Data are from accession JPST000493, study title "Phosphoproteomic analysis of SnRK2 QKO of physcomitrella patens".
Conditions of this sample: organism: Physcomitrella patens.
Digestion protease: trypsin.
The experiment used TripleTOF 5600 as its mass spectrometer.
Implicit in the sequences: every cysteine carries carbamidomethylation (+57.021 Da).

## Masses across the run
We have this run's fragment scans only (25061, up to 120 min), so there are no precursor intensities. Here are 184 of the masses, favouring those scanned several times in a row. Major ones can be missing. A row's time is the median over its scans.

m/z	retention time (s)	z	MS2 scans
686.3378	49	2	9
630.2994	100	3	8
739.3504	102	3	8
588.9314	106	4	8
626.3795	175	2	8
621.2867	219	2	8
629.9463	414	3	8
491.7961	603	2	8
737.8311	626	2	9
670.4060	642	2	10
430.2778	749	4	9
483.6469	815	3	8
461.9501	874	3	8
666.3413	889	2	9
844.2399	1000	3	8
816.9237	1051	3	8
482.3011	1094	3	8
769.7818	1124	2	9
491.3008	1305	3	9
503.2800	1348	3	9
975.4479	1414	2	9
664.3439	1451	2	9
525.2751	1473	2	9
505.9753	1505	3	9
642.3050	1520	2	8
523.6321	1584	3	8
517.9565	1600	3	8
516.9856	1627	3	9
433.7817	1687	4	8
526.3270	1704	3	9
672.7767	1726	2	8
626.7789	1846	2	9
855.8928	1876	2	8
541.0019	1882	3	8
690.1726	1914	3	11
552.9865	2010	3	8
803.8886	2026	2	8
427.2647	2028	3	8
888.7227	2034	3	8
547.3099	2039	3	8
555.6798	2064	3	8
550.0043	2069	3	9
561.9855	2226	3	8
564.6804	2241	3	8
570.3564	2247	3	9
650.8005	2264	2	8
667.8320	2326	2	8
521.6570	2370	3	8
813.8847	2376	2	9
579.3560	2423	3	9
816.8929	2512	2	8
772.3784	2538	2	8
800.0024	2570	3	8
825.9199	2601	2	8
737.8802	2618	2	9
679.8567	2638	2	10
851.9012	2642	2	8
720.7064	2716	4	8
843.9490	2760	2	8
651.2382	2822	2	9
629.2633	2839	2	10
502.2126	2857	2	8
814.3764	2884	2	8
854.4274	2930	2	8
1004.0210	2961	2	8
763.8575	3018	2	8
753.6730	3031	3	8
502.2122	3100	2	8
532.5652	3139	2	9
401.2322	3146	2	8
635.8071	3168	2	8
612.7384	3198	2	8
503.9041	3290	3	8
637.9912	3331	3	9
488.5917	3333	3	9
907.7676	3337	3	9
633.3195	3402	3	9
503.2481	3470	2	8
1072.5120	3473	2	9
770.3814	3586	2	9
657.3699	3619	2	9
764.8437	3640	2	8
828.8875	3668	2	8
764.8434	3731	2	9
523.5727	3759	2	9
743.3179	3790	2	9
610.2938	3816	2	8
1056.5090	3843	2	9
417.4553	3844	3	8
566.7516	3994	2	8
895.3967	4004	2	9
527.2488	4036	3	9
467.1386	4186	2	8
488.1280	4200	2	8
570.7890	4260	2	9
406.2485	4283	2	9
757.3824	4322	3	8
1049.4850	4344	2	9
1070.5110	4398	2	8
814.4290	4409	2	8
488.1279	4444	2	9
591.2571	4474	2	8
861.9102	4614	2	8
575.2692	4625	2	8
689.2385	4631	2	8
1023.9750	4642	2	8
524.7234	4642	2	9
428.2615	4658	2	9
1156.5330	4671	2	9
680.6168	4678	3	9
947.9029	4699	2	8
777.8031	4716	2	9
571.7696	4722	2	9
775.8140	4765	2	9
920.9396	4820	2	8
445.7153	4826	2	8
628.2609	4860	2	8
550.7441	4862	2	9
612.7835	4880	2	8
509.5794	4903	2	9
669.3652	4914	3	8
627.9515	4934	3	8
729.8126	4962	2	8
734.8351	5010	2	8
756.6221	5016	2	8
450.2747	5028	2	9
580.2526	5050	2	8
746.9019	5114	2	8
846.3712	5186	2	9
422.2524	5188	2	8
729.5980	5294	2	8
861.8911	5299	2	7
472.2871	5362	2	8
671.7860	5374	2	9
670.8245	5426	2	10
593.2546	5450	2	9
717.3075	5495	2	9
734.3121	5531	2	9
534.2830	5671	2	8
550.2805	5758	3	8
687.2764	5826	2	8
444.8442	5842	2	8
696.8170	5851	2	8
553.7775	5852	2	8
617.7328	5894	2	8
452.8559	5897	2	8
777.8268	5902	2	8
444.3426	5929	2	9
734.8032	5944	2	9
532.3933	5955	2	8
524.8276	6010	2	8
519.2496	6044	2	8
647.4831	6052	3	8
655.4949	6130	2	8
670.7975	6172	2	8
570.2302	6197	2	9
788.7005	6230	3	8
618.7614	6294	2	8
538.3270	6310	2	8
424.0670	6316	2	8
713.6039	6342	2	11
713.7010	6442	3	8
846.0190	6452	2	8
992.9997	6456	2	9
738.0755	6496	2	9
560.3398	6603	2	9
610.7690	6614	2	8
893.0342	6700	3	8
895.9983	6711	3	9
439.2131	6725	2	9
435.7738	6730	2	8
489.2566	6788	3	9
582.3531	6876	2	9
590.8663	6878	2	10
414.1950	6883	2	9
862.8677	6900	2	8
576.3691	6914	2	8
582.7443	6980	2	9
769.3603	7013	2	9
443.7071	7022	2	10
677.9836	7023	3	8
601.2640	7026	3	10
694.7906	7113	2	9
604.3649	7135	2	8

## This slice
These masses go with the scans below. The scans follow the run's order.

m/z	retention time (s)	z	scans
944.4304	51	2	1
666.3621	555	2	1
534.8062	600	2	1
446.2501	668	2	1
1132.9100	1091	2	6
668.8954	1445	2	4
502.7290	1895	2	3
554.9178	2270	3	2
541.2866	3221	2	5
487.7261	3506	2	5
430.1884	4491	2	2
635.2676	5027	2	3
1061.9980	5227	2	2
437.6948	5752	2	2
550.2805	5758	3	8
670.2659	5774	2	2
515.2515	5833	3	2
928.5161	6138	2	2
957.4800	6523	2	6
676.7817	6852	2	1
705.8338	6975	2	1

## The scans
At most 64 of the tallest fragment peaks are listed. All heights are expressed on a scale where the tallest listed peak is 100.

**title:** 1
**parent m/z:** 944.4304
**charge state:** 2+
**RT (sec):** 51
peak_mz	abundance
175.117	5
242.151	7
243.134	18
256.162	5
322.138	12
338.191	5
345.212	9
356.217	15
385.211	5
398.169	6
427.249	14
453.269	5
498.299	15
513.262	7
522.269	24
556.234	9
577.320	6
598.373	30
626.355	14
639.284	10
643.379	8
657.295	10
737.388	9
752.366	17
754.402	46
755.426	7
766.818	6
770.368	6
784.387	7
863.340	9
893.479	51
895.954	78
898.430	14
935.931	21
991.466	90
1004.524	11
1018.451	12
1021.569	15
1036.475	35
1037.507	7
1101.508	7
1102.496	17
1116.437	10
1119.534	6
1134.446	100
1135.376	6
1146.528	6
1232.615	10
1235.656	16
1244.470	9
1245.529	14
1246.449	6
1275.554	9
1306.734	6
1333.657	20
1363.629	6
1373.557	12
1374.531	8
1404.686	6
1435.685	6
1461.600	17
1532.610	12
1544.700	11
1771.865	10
Sequence: LELAAQQPSSSSS[Phospho]PSYR 70% / LELAAQQPSSS[Phospho]SSPSYR 10% / LELAAQQPSSSS[Phospho]SPSYR 10%
Too few site-determining ions to place the modification firmly.
Peak assignments (top candidate): 175.117 -> y1, 522.269 -> y4, 863.340 -> y7, 1134.446 -> y10, 1461.600 -> y13, 1532.610 -> y14, 766.818 -> y14^2, 243.134 -> b2, 356.217 -> b3, 427.249 -> b4, 498.299 -> b5, 626.355 -> b6, 754.402 -> b7, 1036.475 -> y10-H3PO4, 1116.437 -> y10-H2O, 1244.470 -> y11-H2O, 1373.557 -> y12-NH3, 1363.629 -> y13-H3PO4, 737.388 -> b7-NH3, 935.931 -> prec-NH3^2, 385.211 -> int(ELAA)

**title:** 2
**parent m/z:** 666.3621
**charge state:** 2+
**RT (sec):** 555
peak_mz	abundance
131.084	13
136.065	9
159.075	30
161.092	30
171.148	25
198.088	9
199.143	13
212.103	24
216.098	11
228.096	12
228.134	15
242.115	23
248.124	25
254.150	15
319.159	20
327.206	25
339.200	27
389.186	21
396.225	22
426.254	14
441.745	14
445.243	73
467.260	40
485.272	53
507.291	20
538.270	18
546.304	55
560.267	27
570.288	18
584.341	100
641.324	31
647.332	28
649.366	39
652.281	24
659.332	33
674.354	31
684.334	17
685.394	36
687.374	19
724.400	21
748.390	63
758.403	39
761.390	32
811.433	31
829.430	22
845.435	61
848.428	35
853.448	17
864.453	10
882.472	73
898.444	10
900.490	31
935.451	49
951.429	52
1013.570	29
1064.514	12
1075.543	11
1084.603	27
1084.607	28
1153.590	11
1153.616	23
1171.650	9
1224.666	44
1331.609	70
Sequence: VVQSAVTGSAIASAA 99%
Peak assignments: 161.092 -> y2, 248.124 -> y3, 319.159 -> y4, 647.332 -> y8, 748.390 -> y9, 199.143 -> b2, 327.206 -> b3, 485.272 -> b5, 584.341 -> b6, 685.394 -> b7, 829.430 -> b9, 900.490 -> b10, 1013.570 -> b11, 1084.603 -> b12, 1171.650 -> b13, 396.225 -> b4-H2O, 467.260 -> b5-H2O, 724.400 -> b8-H2O, 811.433 -> b9-H2O, 882.472 -> b10-H2O, 1153.616 -> b13-H2O, 1224.666 -> b14-H2O, 171.148 -> a2, 159.075 -> int(SA), 198.088 -> int(QS-H2O), 216.098 -> int(QS), 228.134 -> int(VQ)

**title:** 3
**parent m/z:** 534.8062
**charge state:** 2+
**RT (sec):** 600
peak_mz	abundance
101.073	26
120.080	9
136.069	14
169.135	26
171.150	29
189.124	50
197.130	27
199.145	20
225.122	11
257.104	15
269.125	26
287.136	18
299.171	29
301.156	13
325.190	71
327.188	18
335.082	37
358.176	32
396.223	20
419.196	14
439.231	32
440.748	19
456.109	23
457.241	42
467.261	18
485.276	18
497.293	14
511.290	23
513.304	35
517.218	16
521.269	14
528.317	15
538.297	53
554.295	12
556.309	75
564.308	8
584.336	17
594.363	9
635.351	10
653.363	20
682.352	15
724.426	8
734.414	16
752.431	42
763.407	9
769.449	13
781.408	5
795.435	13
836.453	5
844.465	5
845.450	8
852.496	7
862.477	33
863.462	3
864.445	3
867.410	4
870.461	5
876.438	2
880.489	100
Sequence: VVGTQAPVQLG 99%
Peak assignments: 189.124 -> y2, 513.304 -> y5, 584.336 -> y6, 870.461 -> y9, 199.145 -> b2, 485.276 -> b5, 556.309 -> b6, 653.363 -> b7, 752.431 -> b8, 880.489 -> b9, 299.171 -> y3-H2O, 795.435 -> y8-H2O, 467.261 -> b5-H2O, 538.297 -> b6-H2O, 635.351 -> b7-H2O, 734.414 -> b8-H2O, 862.477 -> b9-H2O, 863.462 -> b9-NH3, 171.150 -> a2, 528.317 -> a6, 852.496 -> a9, 169.135 -> int(PV-CO), 197.130 -> int(PV), 269.125 -> int(GTQ-H2O), 287.136 -> int(GTQ), 325.190 -> int(PVQ), 396.223 -> int(QAPV)

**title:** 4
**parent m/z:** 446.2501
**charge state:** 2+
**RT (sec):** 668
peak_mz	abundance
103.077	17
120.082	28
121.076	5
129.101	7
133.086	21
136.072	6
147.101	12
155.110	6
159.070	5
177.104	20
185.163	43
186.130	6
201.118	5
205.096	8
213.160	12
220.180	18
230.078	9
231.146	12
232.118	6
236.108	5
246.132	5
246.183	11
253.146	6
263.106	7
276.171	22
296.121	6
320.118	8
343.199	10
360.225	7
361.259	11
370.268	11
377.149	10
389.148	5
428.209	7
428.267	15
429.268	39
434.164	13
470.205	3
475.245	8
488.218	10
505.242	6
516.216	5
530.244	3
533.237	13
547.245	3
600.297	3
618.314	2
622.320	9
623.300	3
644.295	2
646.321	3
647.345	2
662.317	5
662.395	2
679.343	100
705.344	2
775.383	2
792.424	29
Sequence: VLGFDNVK 99%
Peak assignments: 246.183 -> y2, 360.225 -> y3, 622.320 -> y5, 679.343 -> y6, 792.424 -> y7, 213.160 -> b2, 646.321 -> b6, 129.101 -> y1-H2O, 343.199 -> y3-NH3, 662.317 -> y6-NH3, 185.163 -> a2, 177.104 -> int(GF-CO), 205.096 -> int(GF), 230.078 -> int(DN), 377.149 -> int(FDN), 120.082 -> imm F

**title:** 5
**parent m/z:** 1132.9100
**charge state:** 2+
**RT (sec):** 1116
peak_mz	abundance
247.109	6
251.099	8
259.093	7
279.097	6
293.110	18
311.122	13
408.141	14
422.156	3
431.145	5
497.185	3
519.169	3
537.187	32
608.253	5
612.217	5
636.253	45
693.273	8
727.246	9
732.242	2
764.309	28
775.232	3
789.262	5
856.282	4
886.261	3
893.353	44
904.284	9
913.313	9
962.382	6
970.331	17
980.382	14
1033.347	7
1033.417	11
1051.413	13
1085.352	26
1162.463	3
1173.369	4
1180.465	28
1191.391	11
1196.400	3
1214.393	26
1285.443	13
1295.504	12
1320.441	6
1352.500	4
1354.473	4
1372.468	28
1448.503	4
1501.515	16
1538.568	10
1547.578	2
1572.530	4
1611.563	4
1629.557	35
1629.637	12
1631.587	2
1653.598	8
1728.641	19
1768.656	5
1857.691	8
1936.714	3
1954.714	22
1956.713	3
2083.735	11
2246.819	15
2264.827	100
Sequence: DYEEVGAESAEDGGEDDGEEY 95%
Peak assignments: 311.122 -> y2, 497.185 -> y4, 612.217 -> y5, 727.246 -> y6, 856.282 -> y7, 913.313 -> y8, 970.331 -> y9, 1085.352 -> y10, 1214.393 -> y11, 1285.443 -> y12, 1372.468 -> y13, 1501.515 -> y14, 1572.530 -> y15, 1629.557 -> y16, 1728.641 -> y17, 1857.691 -> y18, 279.097 -> b2, 408.141 -> b3, 537.187 -> b4, 636.253 -> b5, 693.273 -> b6, 764.309 -> b7, 893.353 -> b8, 980.382 -> b9, 1051.413 -> b10, 1180.465 -> b11, 1295.504 -> b12, 1352.500 -> b13, 1538.568 -> b15, 1653.598 -> b16, 1768.656 -> b17, 1954.714 -> b19, 2083.735 -> b20, 293.110 -> y2-H2O, 422.156 -> y3-H2O, 1196.400 -> y11-H2O, 1354.473 -> y13-H2O, 1611.563 -> y16-H2O, 519.169 -> b4-H2O, 962.382 -> b9-H2O, 1033.417 -> b10-H2O, 1162.463 -> b11-H2O, 1936.714 -> b19-H2O, 251.099 -> a2, 608.253 -> a5, 2264.827 -> prec, 259.093 -> int(EE)

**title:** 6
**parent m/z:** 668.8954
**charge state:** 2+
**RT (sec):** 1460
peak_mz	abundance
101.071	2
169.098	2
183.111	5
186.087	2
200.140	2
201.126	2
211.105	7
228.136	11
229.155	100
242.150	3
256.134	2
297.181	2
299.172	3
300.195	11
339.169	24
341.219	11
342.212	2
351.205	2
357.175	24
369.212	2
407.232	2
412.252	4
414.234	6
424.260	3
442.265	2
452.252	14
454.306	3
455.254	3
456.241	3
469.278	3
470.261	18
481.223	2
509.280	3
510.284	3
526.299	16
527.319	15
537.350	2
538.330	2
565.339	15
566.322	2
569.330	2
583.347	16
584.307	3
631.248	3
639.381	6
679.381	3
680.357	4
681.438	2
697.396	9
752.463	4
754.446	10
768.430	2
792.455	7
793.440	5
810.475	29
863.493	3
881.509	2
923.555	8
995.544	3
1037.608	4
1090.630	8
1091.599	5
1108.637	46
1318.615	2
Sequence: QITALSSYVVKK 90%
Peak assignments: 810.475 -> y7, 923.555 -> y8, 242.150 -> b2, 414.234 -> b4, 527.319 -> b5, 792.455 -> y7-H2O, 793.440 -> y7-NH3, 101.071 -> a1

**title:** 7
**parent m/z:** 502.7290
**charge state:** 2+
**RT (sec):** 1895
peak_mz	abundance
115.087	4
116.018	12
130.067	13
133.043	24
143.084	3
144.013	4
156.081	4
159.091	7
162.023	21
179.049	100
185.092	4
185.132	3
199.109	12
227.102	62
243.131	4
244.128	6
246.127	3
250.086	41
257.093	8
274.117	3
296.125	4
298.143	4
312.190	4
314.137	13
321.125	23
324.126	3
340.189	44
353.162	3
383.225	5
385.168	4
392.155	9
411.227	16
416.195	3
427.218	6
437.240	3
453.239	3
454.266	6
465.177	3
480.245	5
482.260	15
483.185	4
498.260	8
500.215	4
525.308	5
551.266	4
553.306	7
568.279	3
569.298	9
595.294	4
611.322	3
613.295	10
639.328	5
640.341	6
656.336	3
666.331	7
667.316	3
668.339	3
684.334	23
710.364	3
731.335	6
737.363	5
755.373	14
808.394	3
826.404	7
Sequence: WSPELAAAC 99%
Peak assignments: 179.049 -> y1, 250.086 -> y2, 321.125 -> y3, 392.155 -> y4, 731.335 -> y7, 274.117 -> b2, 500.215 -> b4, 613.295 -> b5, 684.334 -> b6, 755.373 -> b7, 826.404 -> b8, 353.162 -> b3-H2O, 595.294 -> b5-H2O, 666.331 -> b6-H2O, 737.363 -> b7-H2O, 808.394 -> b8-H2O, 246.127 -> a2, 656.336 -> a6, 185.092 -> int(SP), 199.109 -> int(PE-CO), 227.102 -> int(PE), 340.189 -> int(PEL), 427.218 -> int(SPEL), 482.260 -> int(PELAA), 133.043 -> imm C(cam), 159.091 -> imm W

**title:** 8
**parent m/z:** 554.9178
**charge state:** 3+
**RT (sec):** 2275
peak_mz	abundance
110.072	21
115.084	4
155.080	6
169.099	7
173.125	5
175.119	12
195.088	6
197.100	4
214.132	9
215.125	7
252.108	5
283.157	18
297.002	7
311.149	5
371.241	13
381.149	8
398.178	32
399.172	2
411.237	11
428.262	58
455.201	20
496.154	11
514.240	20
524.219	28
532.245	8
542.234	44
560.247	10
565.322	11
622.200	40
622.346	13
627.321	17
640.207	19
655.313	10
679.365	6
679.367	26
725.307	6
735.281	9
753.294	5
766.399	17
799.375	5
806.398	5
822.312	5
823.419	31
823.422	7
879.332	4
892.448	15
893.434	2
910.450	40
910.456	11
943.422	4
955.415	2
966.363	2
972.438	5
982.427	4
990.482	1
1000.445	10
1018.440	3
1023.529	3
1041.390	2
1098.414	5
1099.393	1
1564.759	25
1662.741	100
Sequence: RGS[Phospho]DGSISGSGGHGPVR 99%
Peak assignments: 175.119 -> y1, 371.241 -> y3, 428.262 -> y4, 565.322 -> y5, 622.346 -> y6, 679.365 -> y7, 766.399 -> y8, 823.419 -> y9, 910.450 -> y10, 1023.529 -> y11, 725.307 -> y15^2, 214.132 -> b2, 496.154 -> b4, 640.207 -> b6, 753.294 -> b7, 1041.390 -> b11, 1098.414 -> b12, 411.237 -> y4-NH3, 806.398 -> y9-NH3, 892.448 -> y10-H2O, 893.434 -> y10-NH3, 197.100 -> b2-NH3, 398.178 -> b4-H3PO4, 455.201 -> b5-H3PO4, 542.234 -> b6-H3PO4, 622.200 -> b6-H2O, 655.313 -> b7-H3PO4, 735.281 -> b7-H2O, 822.312 -> b8-H2O, 799.375 -> b9-H3PO4, 879.332 -> b9-H2O, 966.363 -> b10-H2O, 943.422 -> b11-H3PO4, 1000.445 -> b12-H3PO4, 1662.741 -> prec, 195.088 -> int(GH), 252.108 -> int(GGH), 110.072 -> imm H

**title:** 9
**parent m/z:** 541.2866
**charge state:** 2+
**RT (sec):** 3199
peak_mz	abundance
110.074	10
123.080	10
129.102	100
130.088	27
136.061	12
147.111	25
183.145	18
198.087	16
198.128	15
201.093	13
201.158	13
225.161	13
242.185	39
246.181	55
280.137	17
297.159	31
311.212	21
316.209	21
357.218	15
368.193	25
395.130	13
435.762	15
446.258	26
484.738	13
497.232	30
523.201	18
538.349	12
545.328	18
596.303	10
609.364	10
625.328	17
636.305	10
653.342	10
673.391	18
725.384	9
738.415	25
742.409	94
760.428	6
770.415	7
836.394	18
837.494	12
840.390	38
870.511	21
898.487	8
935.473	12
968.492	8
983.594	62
Sequence: IKS[Phospho]QVAEVK 99%
Peak assignments: 147.111 -> y1, 246.181 -> y2, 446.258 -> y4, 545.328 -> y5, 673.391 -> y6, 840.390 -> y7, 968.492 -> y8, 484.738 -> y8^2, 242.185 -> b2, 636.305 -> b5, 836.394 -> b7, 935.473 -> b8, 129.102 -> y1-H2O, 130.088 -> y1-NH3, 357.218 -> y3-H2O, 742.409 -> y7-H3PO4, 870.511 -> y8-H3PO4, 435.762 -> y8-H3PO4^2, 225.161 -> b2-NH3, 311.212 -> b3-H3PO4, 609.364 -> b6-H3PO4, 738.415 -> b7-H3PO4, 837.494 -> b8-H3PO4, 395.130 -> int(S[Phospho]QV)

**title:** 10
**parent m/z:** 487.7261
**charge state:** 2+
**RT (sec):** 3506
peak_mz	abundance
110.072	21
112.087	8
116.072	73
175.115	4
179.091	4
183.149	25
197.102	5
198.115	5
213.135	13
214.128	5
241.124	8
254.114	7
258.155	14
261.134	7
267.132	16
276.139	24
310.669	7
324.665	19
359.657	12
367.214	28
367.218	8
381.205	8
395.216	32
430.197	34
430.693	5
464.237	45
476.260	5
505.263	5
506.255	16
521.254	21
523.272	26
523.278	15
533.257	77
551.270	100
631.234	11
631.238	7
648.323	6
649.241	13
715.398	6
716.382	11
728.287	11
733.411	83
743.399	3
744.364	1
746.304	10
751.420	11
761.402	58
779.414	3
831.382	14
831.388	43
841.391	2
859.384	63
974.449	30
Sequence: RTHS[Phospho]SPIP 85% / RTHSS[Phospho]PIP 15%
Too few site-determining ions to place the modification firmly.
Peak assignments (top candidate): 116.072 -> y1, 258.155 -> b2, 395.216 -> b3, 649.241 -> b5, 746.304 -> b6, 859.384 -> b7, 430.197 -> b7^2, 464.237 -> b4-H3PO4, 551.270 -> b5-H3PO4, 631.234 -> b5-H2O, 276.139 -> b5-H3PO4^2, 648.323 -> b6-H3PO4, 728.287 -> b6-H2O, 324.665 -> b6-H3PO4^2, 761.402 -> b7-H3PO4, 381.205 -> b7-H3PO4^2, 367.218 -> a3, 831.388 -> a7, 974.449 -> prec, 110.072 -> imm H, 112.087 -> imm R-NH3

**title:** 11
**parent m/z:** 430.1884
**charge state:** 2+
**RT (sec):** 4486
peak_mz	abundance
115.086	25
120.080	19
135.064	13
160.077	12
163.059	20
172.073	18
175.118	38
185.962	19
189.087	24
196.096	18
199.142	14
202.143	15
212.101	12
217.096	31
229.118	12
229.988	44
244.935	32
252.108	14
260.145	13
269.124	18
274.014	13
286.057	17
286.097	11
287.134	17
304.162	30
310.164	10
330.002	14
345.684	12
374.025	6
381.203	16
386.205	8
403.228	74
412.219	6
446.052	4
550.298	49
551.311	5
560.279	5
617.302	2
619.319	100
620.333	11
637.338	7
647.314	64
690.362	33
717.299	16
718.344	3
Sequence: AAS[Phospho]FVER 99%
Peak assignments: 175.118 -> y1, 304.162 -> y2, 403.228 -> y3, 550.298 -> y4, 717.299 -> y5, 287.134 -> y2-NH3, 386.205 -> y3-NH3, 619.319 -> y5-H3PO4, 310.164 -> y5-H3PO4^2, 690.362 -> y6-H3PO4, 345.684 -> y6-H3PO4^2, 212.101 -> b3-H3PO4, 115.086 -> a2, 381.203 -> prec-H3PO4^2, 229.118 -> int(VE), 120.080 -> imm F

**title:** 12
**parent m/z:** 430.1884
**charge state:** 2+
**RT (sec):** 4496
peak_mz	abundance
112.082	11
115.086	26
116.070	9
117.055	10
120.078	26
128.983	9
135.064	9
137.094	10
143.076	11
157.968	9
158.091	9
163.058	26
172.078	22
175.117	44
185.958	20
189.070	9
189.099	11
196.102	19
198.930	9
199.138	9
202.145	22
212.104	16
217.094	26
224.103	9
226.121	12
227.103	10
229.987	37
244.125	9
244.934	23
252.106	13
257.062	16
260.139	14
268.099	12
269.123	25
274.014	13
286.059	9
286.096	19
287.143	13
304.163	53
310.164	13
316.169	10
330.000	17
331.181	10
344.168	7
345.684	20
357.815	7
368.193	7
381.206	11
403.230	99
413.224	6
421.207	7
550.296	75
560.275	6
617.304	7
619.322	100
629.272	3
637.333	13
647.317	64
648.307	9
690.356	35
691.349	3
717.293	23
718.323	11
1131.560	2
The same precursor as scan 11 and at about the same time. The peaks in common include scan 11's y1, y2, y3, y4 and y5.
Sequence: AAS[Phospho]FVER 99%
Peak assignments: 175.117 -> y1, 304.163 -> y2, 403.230 -> y3, 550.296 -> y4, 717.293 -> y5, 158.091 -> y1-NH3, 619.322 -> y5-H3PO4, 310.164 -> y5-H3PO4^2, 690.356 -> y6-H3PO4, 345.684 -> y6-H3PO4^2, 212.104 -> b3-H3PO4, 115.086 -> a2, 381.206 -> prec-H3PO4^2

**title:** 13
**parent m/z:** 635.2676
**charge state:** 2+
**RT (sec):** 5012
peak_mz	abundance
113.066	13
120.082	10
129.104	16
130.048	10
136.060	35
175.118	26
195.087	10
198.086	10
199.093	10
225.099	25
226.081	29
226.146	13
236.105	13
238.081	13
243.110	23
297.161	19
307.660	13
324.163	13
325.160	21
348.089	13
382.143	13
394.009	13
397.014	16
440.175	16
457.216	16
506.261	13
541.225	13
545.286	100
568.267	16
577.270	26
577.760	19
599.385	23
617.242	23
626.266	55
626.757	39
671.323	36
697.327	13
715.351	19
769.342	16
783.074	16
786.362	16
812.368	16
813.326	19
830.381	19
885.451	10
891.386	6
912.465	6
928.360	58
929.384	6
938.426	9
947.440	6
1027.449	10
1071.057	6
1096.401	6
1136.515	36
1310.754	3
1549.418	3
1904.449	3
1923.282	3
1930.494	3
Sequence: QNVDTS[Phospho]PCLR 95%
Peak assignments: 175.118 -> y1, 545.286 -> y4, 813.326 -> y6, 928.360 -> y7, 243.110 -> b2, 307.660 -> y5-H3PO4^2, 715.351 -> y6-H3PO4, 830.381 -> y7-H3PO4, 225.099 -> b2-H2O, 226.081 -> b2-NH3, 324.163 -> b3-H2O, 440.175 -> b4-NH3, 541.225 -> b5-NH3, 626.266 -> prec-H2O^2, 626.757 -> prec-NH3^2

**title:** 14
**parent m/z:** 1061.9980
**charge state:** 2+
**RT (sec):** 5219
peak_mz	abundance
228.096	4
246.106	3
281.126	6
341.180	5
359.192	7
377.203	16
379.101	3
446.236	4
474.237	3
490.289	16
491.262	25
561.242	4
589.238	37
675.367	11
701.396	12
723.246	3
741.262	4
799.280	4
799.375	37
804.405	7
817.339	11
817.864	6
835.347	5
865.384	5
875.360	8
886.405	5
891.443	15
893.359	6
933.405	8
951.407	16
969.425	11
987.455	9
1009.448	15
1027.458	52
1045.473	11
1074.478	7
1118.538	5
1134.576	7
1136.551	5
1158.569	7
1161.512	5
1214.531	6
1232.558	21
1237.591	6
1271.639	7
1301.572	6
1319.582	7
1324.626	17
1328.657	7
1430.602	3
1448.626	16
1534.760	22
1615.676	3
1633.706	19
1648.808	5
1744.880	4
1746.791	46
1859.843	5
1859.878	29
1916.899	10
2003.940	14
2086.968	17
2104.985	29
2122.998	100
Sequence: GPGS[Phospho]PLPISTSSASEGQLLGST 99%
Peak assignments: 377.203 -> y4, 490.289 -> y5, 675.367 -> y7, 804.405 -> y8, 891.443 -> y9, 1136.551 -> y12, 1237.591 -> y13, 1324.626 -> y14, 1534.760 -> y16, 1744.880 -> y18, 379.101 -> b4, 589.238 -> b6, 799.375 -> b8, 886.405 -> b9, 987.455 -> b10, 1074.478 -> b11, 1161.512 -> b12, 1232.558 -> b13, 1319.582 -> b14, 1448.626 -> b15, 1633.706 -> b17, 1746.791 -> b18, 1859.878 -> b19, 1916.899 -> b20, 2003.940 -> b21, 246.106 -> y3-H2O, 359.192 -> y4-H2O, 1118.538 -> y12-H2O, 281.126 -> b4-H3PO4, 491.262 -> b6-H3PO4, 701.396 -> b8-H3PO4, 1134.576 -> b13-H3PO4, 1301.572 -> b14-H2O, 1648.808 -> b18-H3PO4, 561.242 -> a6, 2122.998 -> prec

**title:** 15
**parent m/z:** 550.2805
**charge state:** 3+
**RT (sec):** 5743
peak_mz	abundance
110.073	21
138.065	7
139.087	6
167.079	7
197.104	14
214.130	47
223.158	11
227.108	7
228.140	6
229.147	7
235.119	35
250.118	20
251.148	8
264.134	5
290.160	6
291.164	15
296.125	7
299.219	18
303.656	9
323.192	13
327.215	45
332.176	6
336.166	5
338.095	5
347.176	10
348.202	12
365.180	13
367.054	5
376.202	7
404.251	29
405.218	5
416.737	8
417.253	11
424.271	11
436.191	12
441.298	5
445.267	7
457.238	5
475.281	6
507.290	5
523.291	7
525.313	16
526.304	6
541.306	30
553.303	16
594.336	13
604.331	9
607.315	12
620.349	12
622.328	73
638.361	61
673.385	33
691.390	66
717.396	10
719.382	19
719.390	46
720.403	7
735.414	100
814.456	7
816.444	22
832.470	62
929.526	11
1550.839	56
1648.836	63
Sequence: GRIPES[Phospho]PPPPHLGSK 99%
Peak assignments: 291.164 -> y3, 404.251 -> y4, 541.306 -> y5, 638.361 -> y6, 735.414 -> y7, 832.470 -> y8, 416.737 -> y8^2, 929.526 -> y9, 214.130 -> b2, 327.215 -> b3, 424.271 -> b4, 553.303 -> b5, 523.291 -> y5-H2O, 620.349 -> y6-H2O, 717.396 -> y7-H2O, 814.456 -> y8-H2O, 197.104 -> b2-NH3, 622.328 -> b6-H3PO4, 719.382 -> b7-H3PO4, 816.444 -> b8-H3PO4, 299.219 -> a3, 525.313 -> a5, 235.119 -> int(PH), 251.148 -> int(HL), 348.202 -> int(PHL), 110.073 -> imm H

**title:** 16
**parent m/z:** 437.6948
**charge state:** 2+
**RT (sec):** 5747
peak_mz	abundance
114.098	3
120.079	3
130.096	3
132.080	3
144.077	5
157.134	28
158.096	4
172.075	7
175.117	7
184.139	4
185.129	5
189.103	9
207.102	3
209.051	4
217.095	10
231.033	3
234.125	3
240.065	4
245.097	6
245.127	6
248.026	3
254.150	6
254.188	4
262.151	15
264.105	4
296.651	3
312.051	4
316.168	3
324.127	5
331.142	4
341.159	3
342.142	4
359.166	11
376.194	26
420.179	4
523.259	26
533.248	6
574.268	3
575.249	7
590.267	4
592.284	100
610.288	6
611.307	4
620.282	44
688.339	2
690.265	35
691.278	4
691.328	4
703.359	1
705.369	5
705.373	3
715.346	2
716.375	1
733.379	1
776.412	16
Sequence: AIS[Phospho]FNSR 99%
Peak assignments: 175.117 -> y1, 262.151 -> y2, 376.194 -> y3, 523.259 -> y4, 690.265 -> y5, 185.129 -> b2, 245.127 -> y2-NH3, 359.166 -> y3-NH3, 592.284 -> y5-H3PO4, 296.651 -> y5-H3PO4^2, 705.369 -> y6-H3PO4, 254.150 -> b3-H3PO4, 157.134 -> a2, 324.127 -> a3, 120.079 -> imm F

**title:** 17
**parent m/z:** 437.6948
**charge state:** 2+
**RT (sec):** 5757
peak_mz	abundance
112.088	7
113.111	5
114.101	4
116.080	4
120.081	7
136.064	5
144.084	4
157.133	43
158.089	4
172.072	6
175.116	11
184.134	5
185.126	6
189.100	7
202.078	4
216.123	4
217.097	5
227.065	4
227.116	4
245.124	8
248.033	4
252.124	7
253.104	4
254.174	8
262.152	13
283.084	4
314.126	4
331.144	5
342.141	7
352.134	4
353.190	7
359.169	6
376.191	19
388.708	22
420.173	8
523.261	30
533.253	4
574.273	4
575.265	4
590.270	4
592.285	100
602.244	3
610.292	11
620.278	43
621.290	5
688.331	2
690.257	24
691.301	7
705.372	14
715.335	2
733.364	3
Same precursor as scan 16 and at about the same time. Recurring here: scan 16's b2, y1, y2, y3, y4 and y5.
Sequence: AIS[Phospho]FNSR 99%
Peak assignments: 175.116 -> y1, 262.152 -> y2, 376.191 -> y3, 523.261 -> y4, 690.257 -> y5, 185.126 -> b2, 352.134 -> b3, 158.089 -> y1-NH3, 245.124 -> y2-NH3, 359.169 -> y3-NH3, 592.285 -> y5-H3PO4, 705.372 -> y6-H3PO4, 353.190 -> y6-H3PO4^2, 157.133 -> a2, 388.708 -> prec-H3PO4^2, 112.088 -> imm R-NH3, 120.081 -> imm F

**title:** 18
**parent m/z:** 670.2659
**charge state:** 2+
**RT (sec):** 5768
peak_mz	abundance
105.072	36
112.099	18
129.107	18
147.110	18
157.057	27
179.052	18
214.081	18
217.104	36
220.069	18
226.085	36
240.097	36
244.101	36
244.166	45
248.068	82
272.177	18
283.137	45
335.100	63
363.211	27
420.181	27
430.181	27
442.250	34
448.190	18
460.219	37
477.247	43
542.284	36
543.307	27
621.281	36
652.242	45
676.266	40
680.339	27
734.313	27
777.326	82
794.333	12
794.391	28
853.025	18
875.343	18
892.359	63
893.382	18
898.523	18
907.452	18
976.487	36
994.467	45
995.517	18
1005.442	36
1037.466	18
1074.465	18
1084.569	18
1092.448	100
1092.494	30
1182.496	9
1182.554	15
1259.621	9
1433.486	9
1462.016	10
Sequence: SCSLDTTNS[Phospho]FK 95%
Peak assignments: 676.266 -> y5, 777.326 -> y6, 892.359 -> y7, 1005.442 -> y8, 1092.448 -> y9, 248.068 -> b2, 335.100 -> b3, 448.190 -> b4, 477.247 -> y4-H3PO4, 907.452 -> y8-H3PO4, 994.467 -> y9-H3PO4, 1074.465 -> y9-H2O, 430.181 -> b4-H2O, 621.281 -> prec-H3PO4^2

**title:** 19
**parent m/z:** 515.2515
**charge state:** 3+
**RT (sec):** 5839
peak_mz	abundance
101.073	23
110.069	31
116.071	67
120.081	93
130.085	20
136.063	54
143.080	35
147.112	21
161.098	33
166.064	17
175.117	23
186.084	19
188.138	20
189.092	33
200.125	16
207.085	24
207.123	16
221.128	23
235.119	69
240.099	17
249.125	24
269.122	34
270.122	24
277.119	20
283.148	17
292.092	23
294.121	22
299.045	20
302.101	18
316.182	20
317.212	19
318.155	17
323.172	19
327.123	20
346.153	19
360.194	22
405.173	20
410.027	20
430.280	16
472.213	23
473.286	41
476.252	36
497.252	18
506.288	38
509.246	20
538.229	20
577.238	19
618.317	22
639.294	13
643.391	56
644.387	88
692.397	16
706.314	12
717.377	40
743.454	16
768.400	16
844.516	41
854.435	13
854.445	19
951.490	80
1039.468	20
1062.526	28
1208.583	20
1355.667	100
Sequence: STFEQPHVEGDAVK 99%
Peak assignments: 147.112 -> y1, 317.212 -> y3, 618.317 -> y6, 717.377 -> y7, 854.435 -> y8, 951.490 -> y9, 476.252 -> y9^2, 1208.583 -> y11, 1355.667 -> y12, 130.085 -> y1-NH3, 1062.526 -> y10-NH3, 509.246 -> prec-H2O^3, 405.173 -> int(FEQ), 110.069 -> imm H, 120.081 -> imm F

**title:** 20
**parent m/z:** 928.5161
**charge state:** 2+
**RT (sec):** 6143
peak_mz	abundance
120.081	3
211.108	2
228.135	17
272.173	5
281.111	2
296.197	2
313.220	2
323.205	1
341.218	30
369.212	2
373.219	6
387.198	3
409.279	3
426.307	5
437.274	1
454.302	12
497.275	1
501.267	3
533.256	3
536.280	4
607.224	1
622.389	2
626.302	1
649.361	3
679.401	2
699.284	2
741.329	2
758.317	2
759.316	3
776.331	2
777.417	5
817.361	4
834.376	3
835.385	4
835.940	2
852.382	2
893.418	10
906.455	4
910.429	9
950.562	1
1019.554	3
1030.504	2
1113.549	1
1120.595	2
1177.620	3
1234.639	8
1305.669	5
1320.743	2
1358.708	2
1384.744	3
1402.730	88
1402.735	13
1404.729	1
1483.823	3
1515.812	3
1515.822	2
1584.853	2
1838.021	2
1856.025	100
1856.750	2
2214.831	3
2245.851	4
Sequence: LNLLPAGGTIEQIYTPR 99%
Peak assignments: 272.173 -> y2, 373.219 -> y3, 536.280 -> y4, 649.361 -> y5, 777.417 -> y6, 906.455 -> y7, 1019.554 -> y8, 1120.595 -> y9, 1177.620 -> y10, 1234.639 -> y11, 1305.669 -> y12, 1402.730 -> y13, 1515.812 -> y14, 228.135 -> b2, 341.218 -> b3, 454.302 -> b4, 622.389 -> b6, 679.401 -> b7, 950.562 -> b10, 1320.743 -> b13, 1483.823 -> b14, 1584.853 -> b15, 501.267 -> y8-H2O^2, 1384.744 -> y13-H2O, 211.108 -> b2-NH3, 323.205 -> b3-H2O, 437.274 -> b4-NH3, 313.220 -> a3, 426.307 -> a4, 1856.025 -> prec

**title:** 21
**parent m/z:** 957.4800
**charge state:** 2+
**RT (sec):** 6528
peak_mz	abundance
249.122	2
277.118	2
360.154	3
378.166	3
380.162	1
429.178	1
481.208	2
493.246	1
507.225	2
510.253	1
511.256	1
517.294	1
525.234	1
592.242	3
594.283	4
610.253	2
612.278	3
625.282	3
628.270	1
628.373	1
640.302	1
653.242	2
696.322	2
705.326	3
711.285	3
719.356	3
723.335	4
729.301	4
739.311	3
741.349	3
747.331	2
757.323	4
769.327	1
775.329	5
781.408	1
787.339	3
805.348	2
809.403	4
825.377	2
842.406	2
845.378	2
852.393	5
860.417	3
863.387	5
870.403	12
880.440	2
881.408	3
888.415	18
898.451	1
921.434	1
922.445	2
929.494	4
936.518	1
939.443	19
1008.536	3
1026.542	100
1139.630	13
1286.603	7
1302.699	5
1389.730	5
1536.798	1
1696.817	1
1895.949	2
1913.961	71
Sequence: FETFSYLPPLSDDAIAK 99%
Peak assignments: 517.294 -> y5, 719.356 -> y7, 929.494 -> y9, 1026.542 -> y10, 1139.630 -> y11, 1302.699 -> y12, 1389.730 -> y13, 1536.798 -> y14, 277.118 -> b2, 378.166 -> b3, 525.234 -> b4, 775.329 -> b6, 888.415 -> b7, 1696.817 -> b15, 1008.536 -> y10-H2O, 360.154 -> b3-H2O, 507.225 -> b4-H2O, 757.323 -> b6-H2O, 870.403 -> b7-H2O, 249.122 -> a2, 747.331 -> a6, 860.417 -> a7, 1913.961 -> prec, 510.253 -> int(PPLSD), 511.256 -> int(FSYL), 625.282 -> int(PPLSDD)

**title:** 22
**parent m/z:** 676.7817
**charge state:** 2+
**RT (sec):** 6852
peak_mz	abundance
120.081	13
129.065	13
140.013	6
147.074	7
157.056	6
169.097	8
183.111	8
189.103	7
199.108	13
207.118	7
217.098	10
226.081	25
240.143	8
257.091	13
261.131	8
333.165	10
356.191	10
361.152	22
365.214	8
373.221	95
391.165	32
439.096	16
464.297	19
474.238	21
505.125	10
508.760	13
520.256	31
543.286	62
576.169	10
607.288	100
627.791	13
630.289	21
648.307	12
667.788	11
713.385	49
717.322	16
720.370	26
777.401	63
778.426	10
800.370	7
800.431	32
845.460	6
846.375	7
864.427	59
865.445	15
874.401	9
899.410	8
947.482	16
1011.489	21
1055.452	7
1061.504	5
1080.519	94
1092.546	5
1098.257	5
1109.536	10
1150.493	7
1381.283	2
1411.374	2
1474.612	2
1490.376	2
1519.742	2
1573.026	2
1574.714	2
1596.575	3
Sequence: SSS[Phospho]FSGLSM[Oxidation]PTR 65% / S[Phospho]SSFSGLSM[Oxidation]PTR 20% / SS[Phospho]SFSGLSM[Oxidation]PTR 15%
Too few site-determining ions to place the modification firmly.
Peak assignments (top candidate): 373.221 -> y3, 520.256 -> y4, 607.288 -> y5, 720.370 -> y6, 777.401 -> y7, 864.427 -> y8, 1011.489 -> y9, 576.169 -> b5, 356.191 -> y3-NH3, 543.286 -> y5-CH4SO, 800.431 -> y8-CH4SO, 1080.519 -> y10-H3PO4, 391.165 -> b4-H3PO4, 648.307 -> b7-H3PO4, 147.074 -> a2, 627.791 -> prec-H3PO4^2, 667.788 -> prec-H2O^2, 199.108 -> int(PT), 120.081 -> imm F

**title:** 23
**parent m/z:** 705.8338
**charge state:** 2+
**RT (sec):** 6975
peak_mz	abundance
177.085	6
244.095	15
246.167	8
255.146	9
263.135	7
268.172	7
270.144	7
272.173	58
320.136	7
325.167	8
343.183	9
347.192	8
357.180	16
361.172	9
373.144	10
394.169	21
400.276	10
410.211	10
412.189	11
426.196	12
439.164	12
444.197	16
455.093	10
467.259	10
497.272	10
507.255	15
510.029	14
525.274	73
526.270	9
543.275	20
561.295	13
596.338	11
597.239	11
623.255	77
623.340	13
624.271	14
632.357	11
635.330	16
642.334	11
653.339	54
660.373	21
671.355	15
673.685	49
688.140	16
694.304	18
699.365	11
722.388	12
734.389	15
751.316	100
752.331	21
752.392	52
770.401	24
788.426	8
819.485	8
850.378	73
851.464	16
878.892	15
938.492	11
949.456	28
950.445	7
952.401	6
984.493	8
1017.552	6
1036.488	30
Sequence: SSSLSVVGAPSS[Phospho]PR 95%
Peak assignments: 272.173 -> y2, 439.164 -> y3, 623.255 -> y5, 694.304 -> y6, 751.316 -> y7, 850.378 -> y8, 949.456 -> y9, 1036.488 -> y10, 561.295 -> b6, 788.426 -> b9, 255.146 -> y2-NH3, 525.274 -> y5-H3PO4, 653.339 -> y7-H3PO4, 752.392 -> y8-H3PO4, 851.464 -> y9-H3PO4, 938.492 -> y10-H3PO4, 244.095 -> b3-H2O, 357.180 -> b4-H2O, 543.275 -> b6-H2O, 642.334 -> b7-H2O, 699.365 -> b8-H2O, 770.401 -> b9-H2O

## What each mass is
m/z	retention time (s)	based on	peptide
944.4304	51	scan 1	LELAAQQPSSSSS[Phospho]PSYR (site uncertain)
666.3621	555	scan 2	VVQSAVTGSAIASAA
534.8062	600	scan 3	VVGTQAPVQLG
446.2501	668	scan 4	VLGFDNVK
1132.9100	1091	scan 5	DYEEVGAESAEDGGEDDGEEY
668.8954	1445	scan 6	QITALSSYVVKK
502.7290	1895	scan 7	WSPELAAAC
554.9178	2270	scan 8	RGS[Phospho]DGSISGSGGHGPVR
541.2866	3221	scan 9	IKS[Phospho]QVAEVK
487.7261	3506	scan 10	RTHS[Phospho]SPIP (site uncertain)
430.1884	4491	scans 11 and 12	AAS[Phospho]FVER
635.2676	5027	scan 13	QNVDTS[Phospho]PCLR
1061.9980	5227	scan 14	GPGS[Phospho]PLPISTSSASEGQLLGST
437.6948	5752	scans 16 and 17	AIS[Phospho]FNSR
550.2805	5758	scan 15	GRIPES[Phospho]PPPPHLGSK
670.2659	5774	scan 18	SCSLDTTNS[Phospho]FK
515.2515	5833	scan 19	STFEQPHVEGDAVK
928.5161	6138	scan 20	LNLLPAGGTIEQIYTPR
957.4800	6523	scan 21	FETFSYLPPLSDDAIAK
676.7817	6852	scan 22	SSS[Phospho]FSGLSM[Oxidation]PTR (site uncertain)
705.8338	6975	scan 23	SSSLSVVGAPSS[Phospho]PR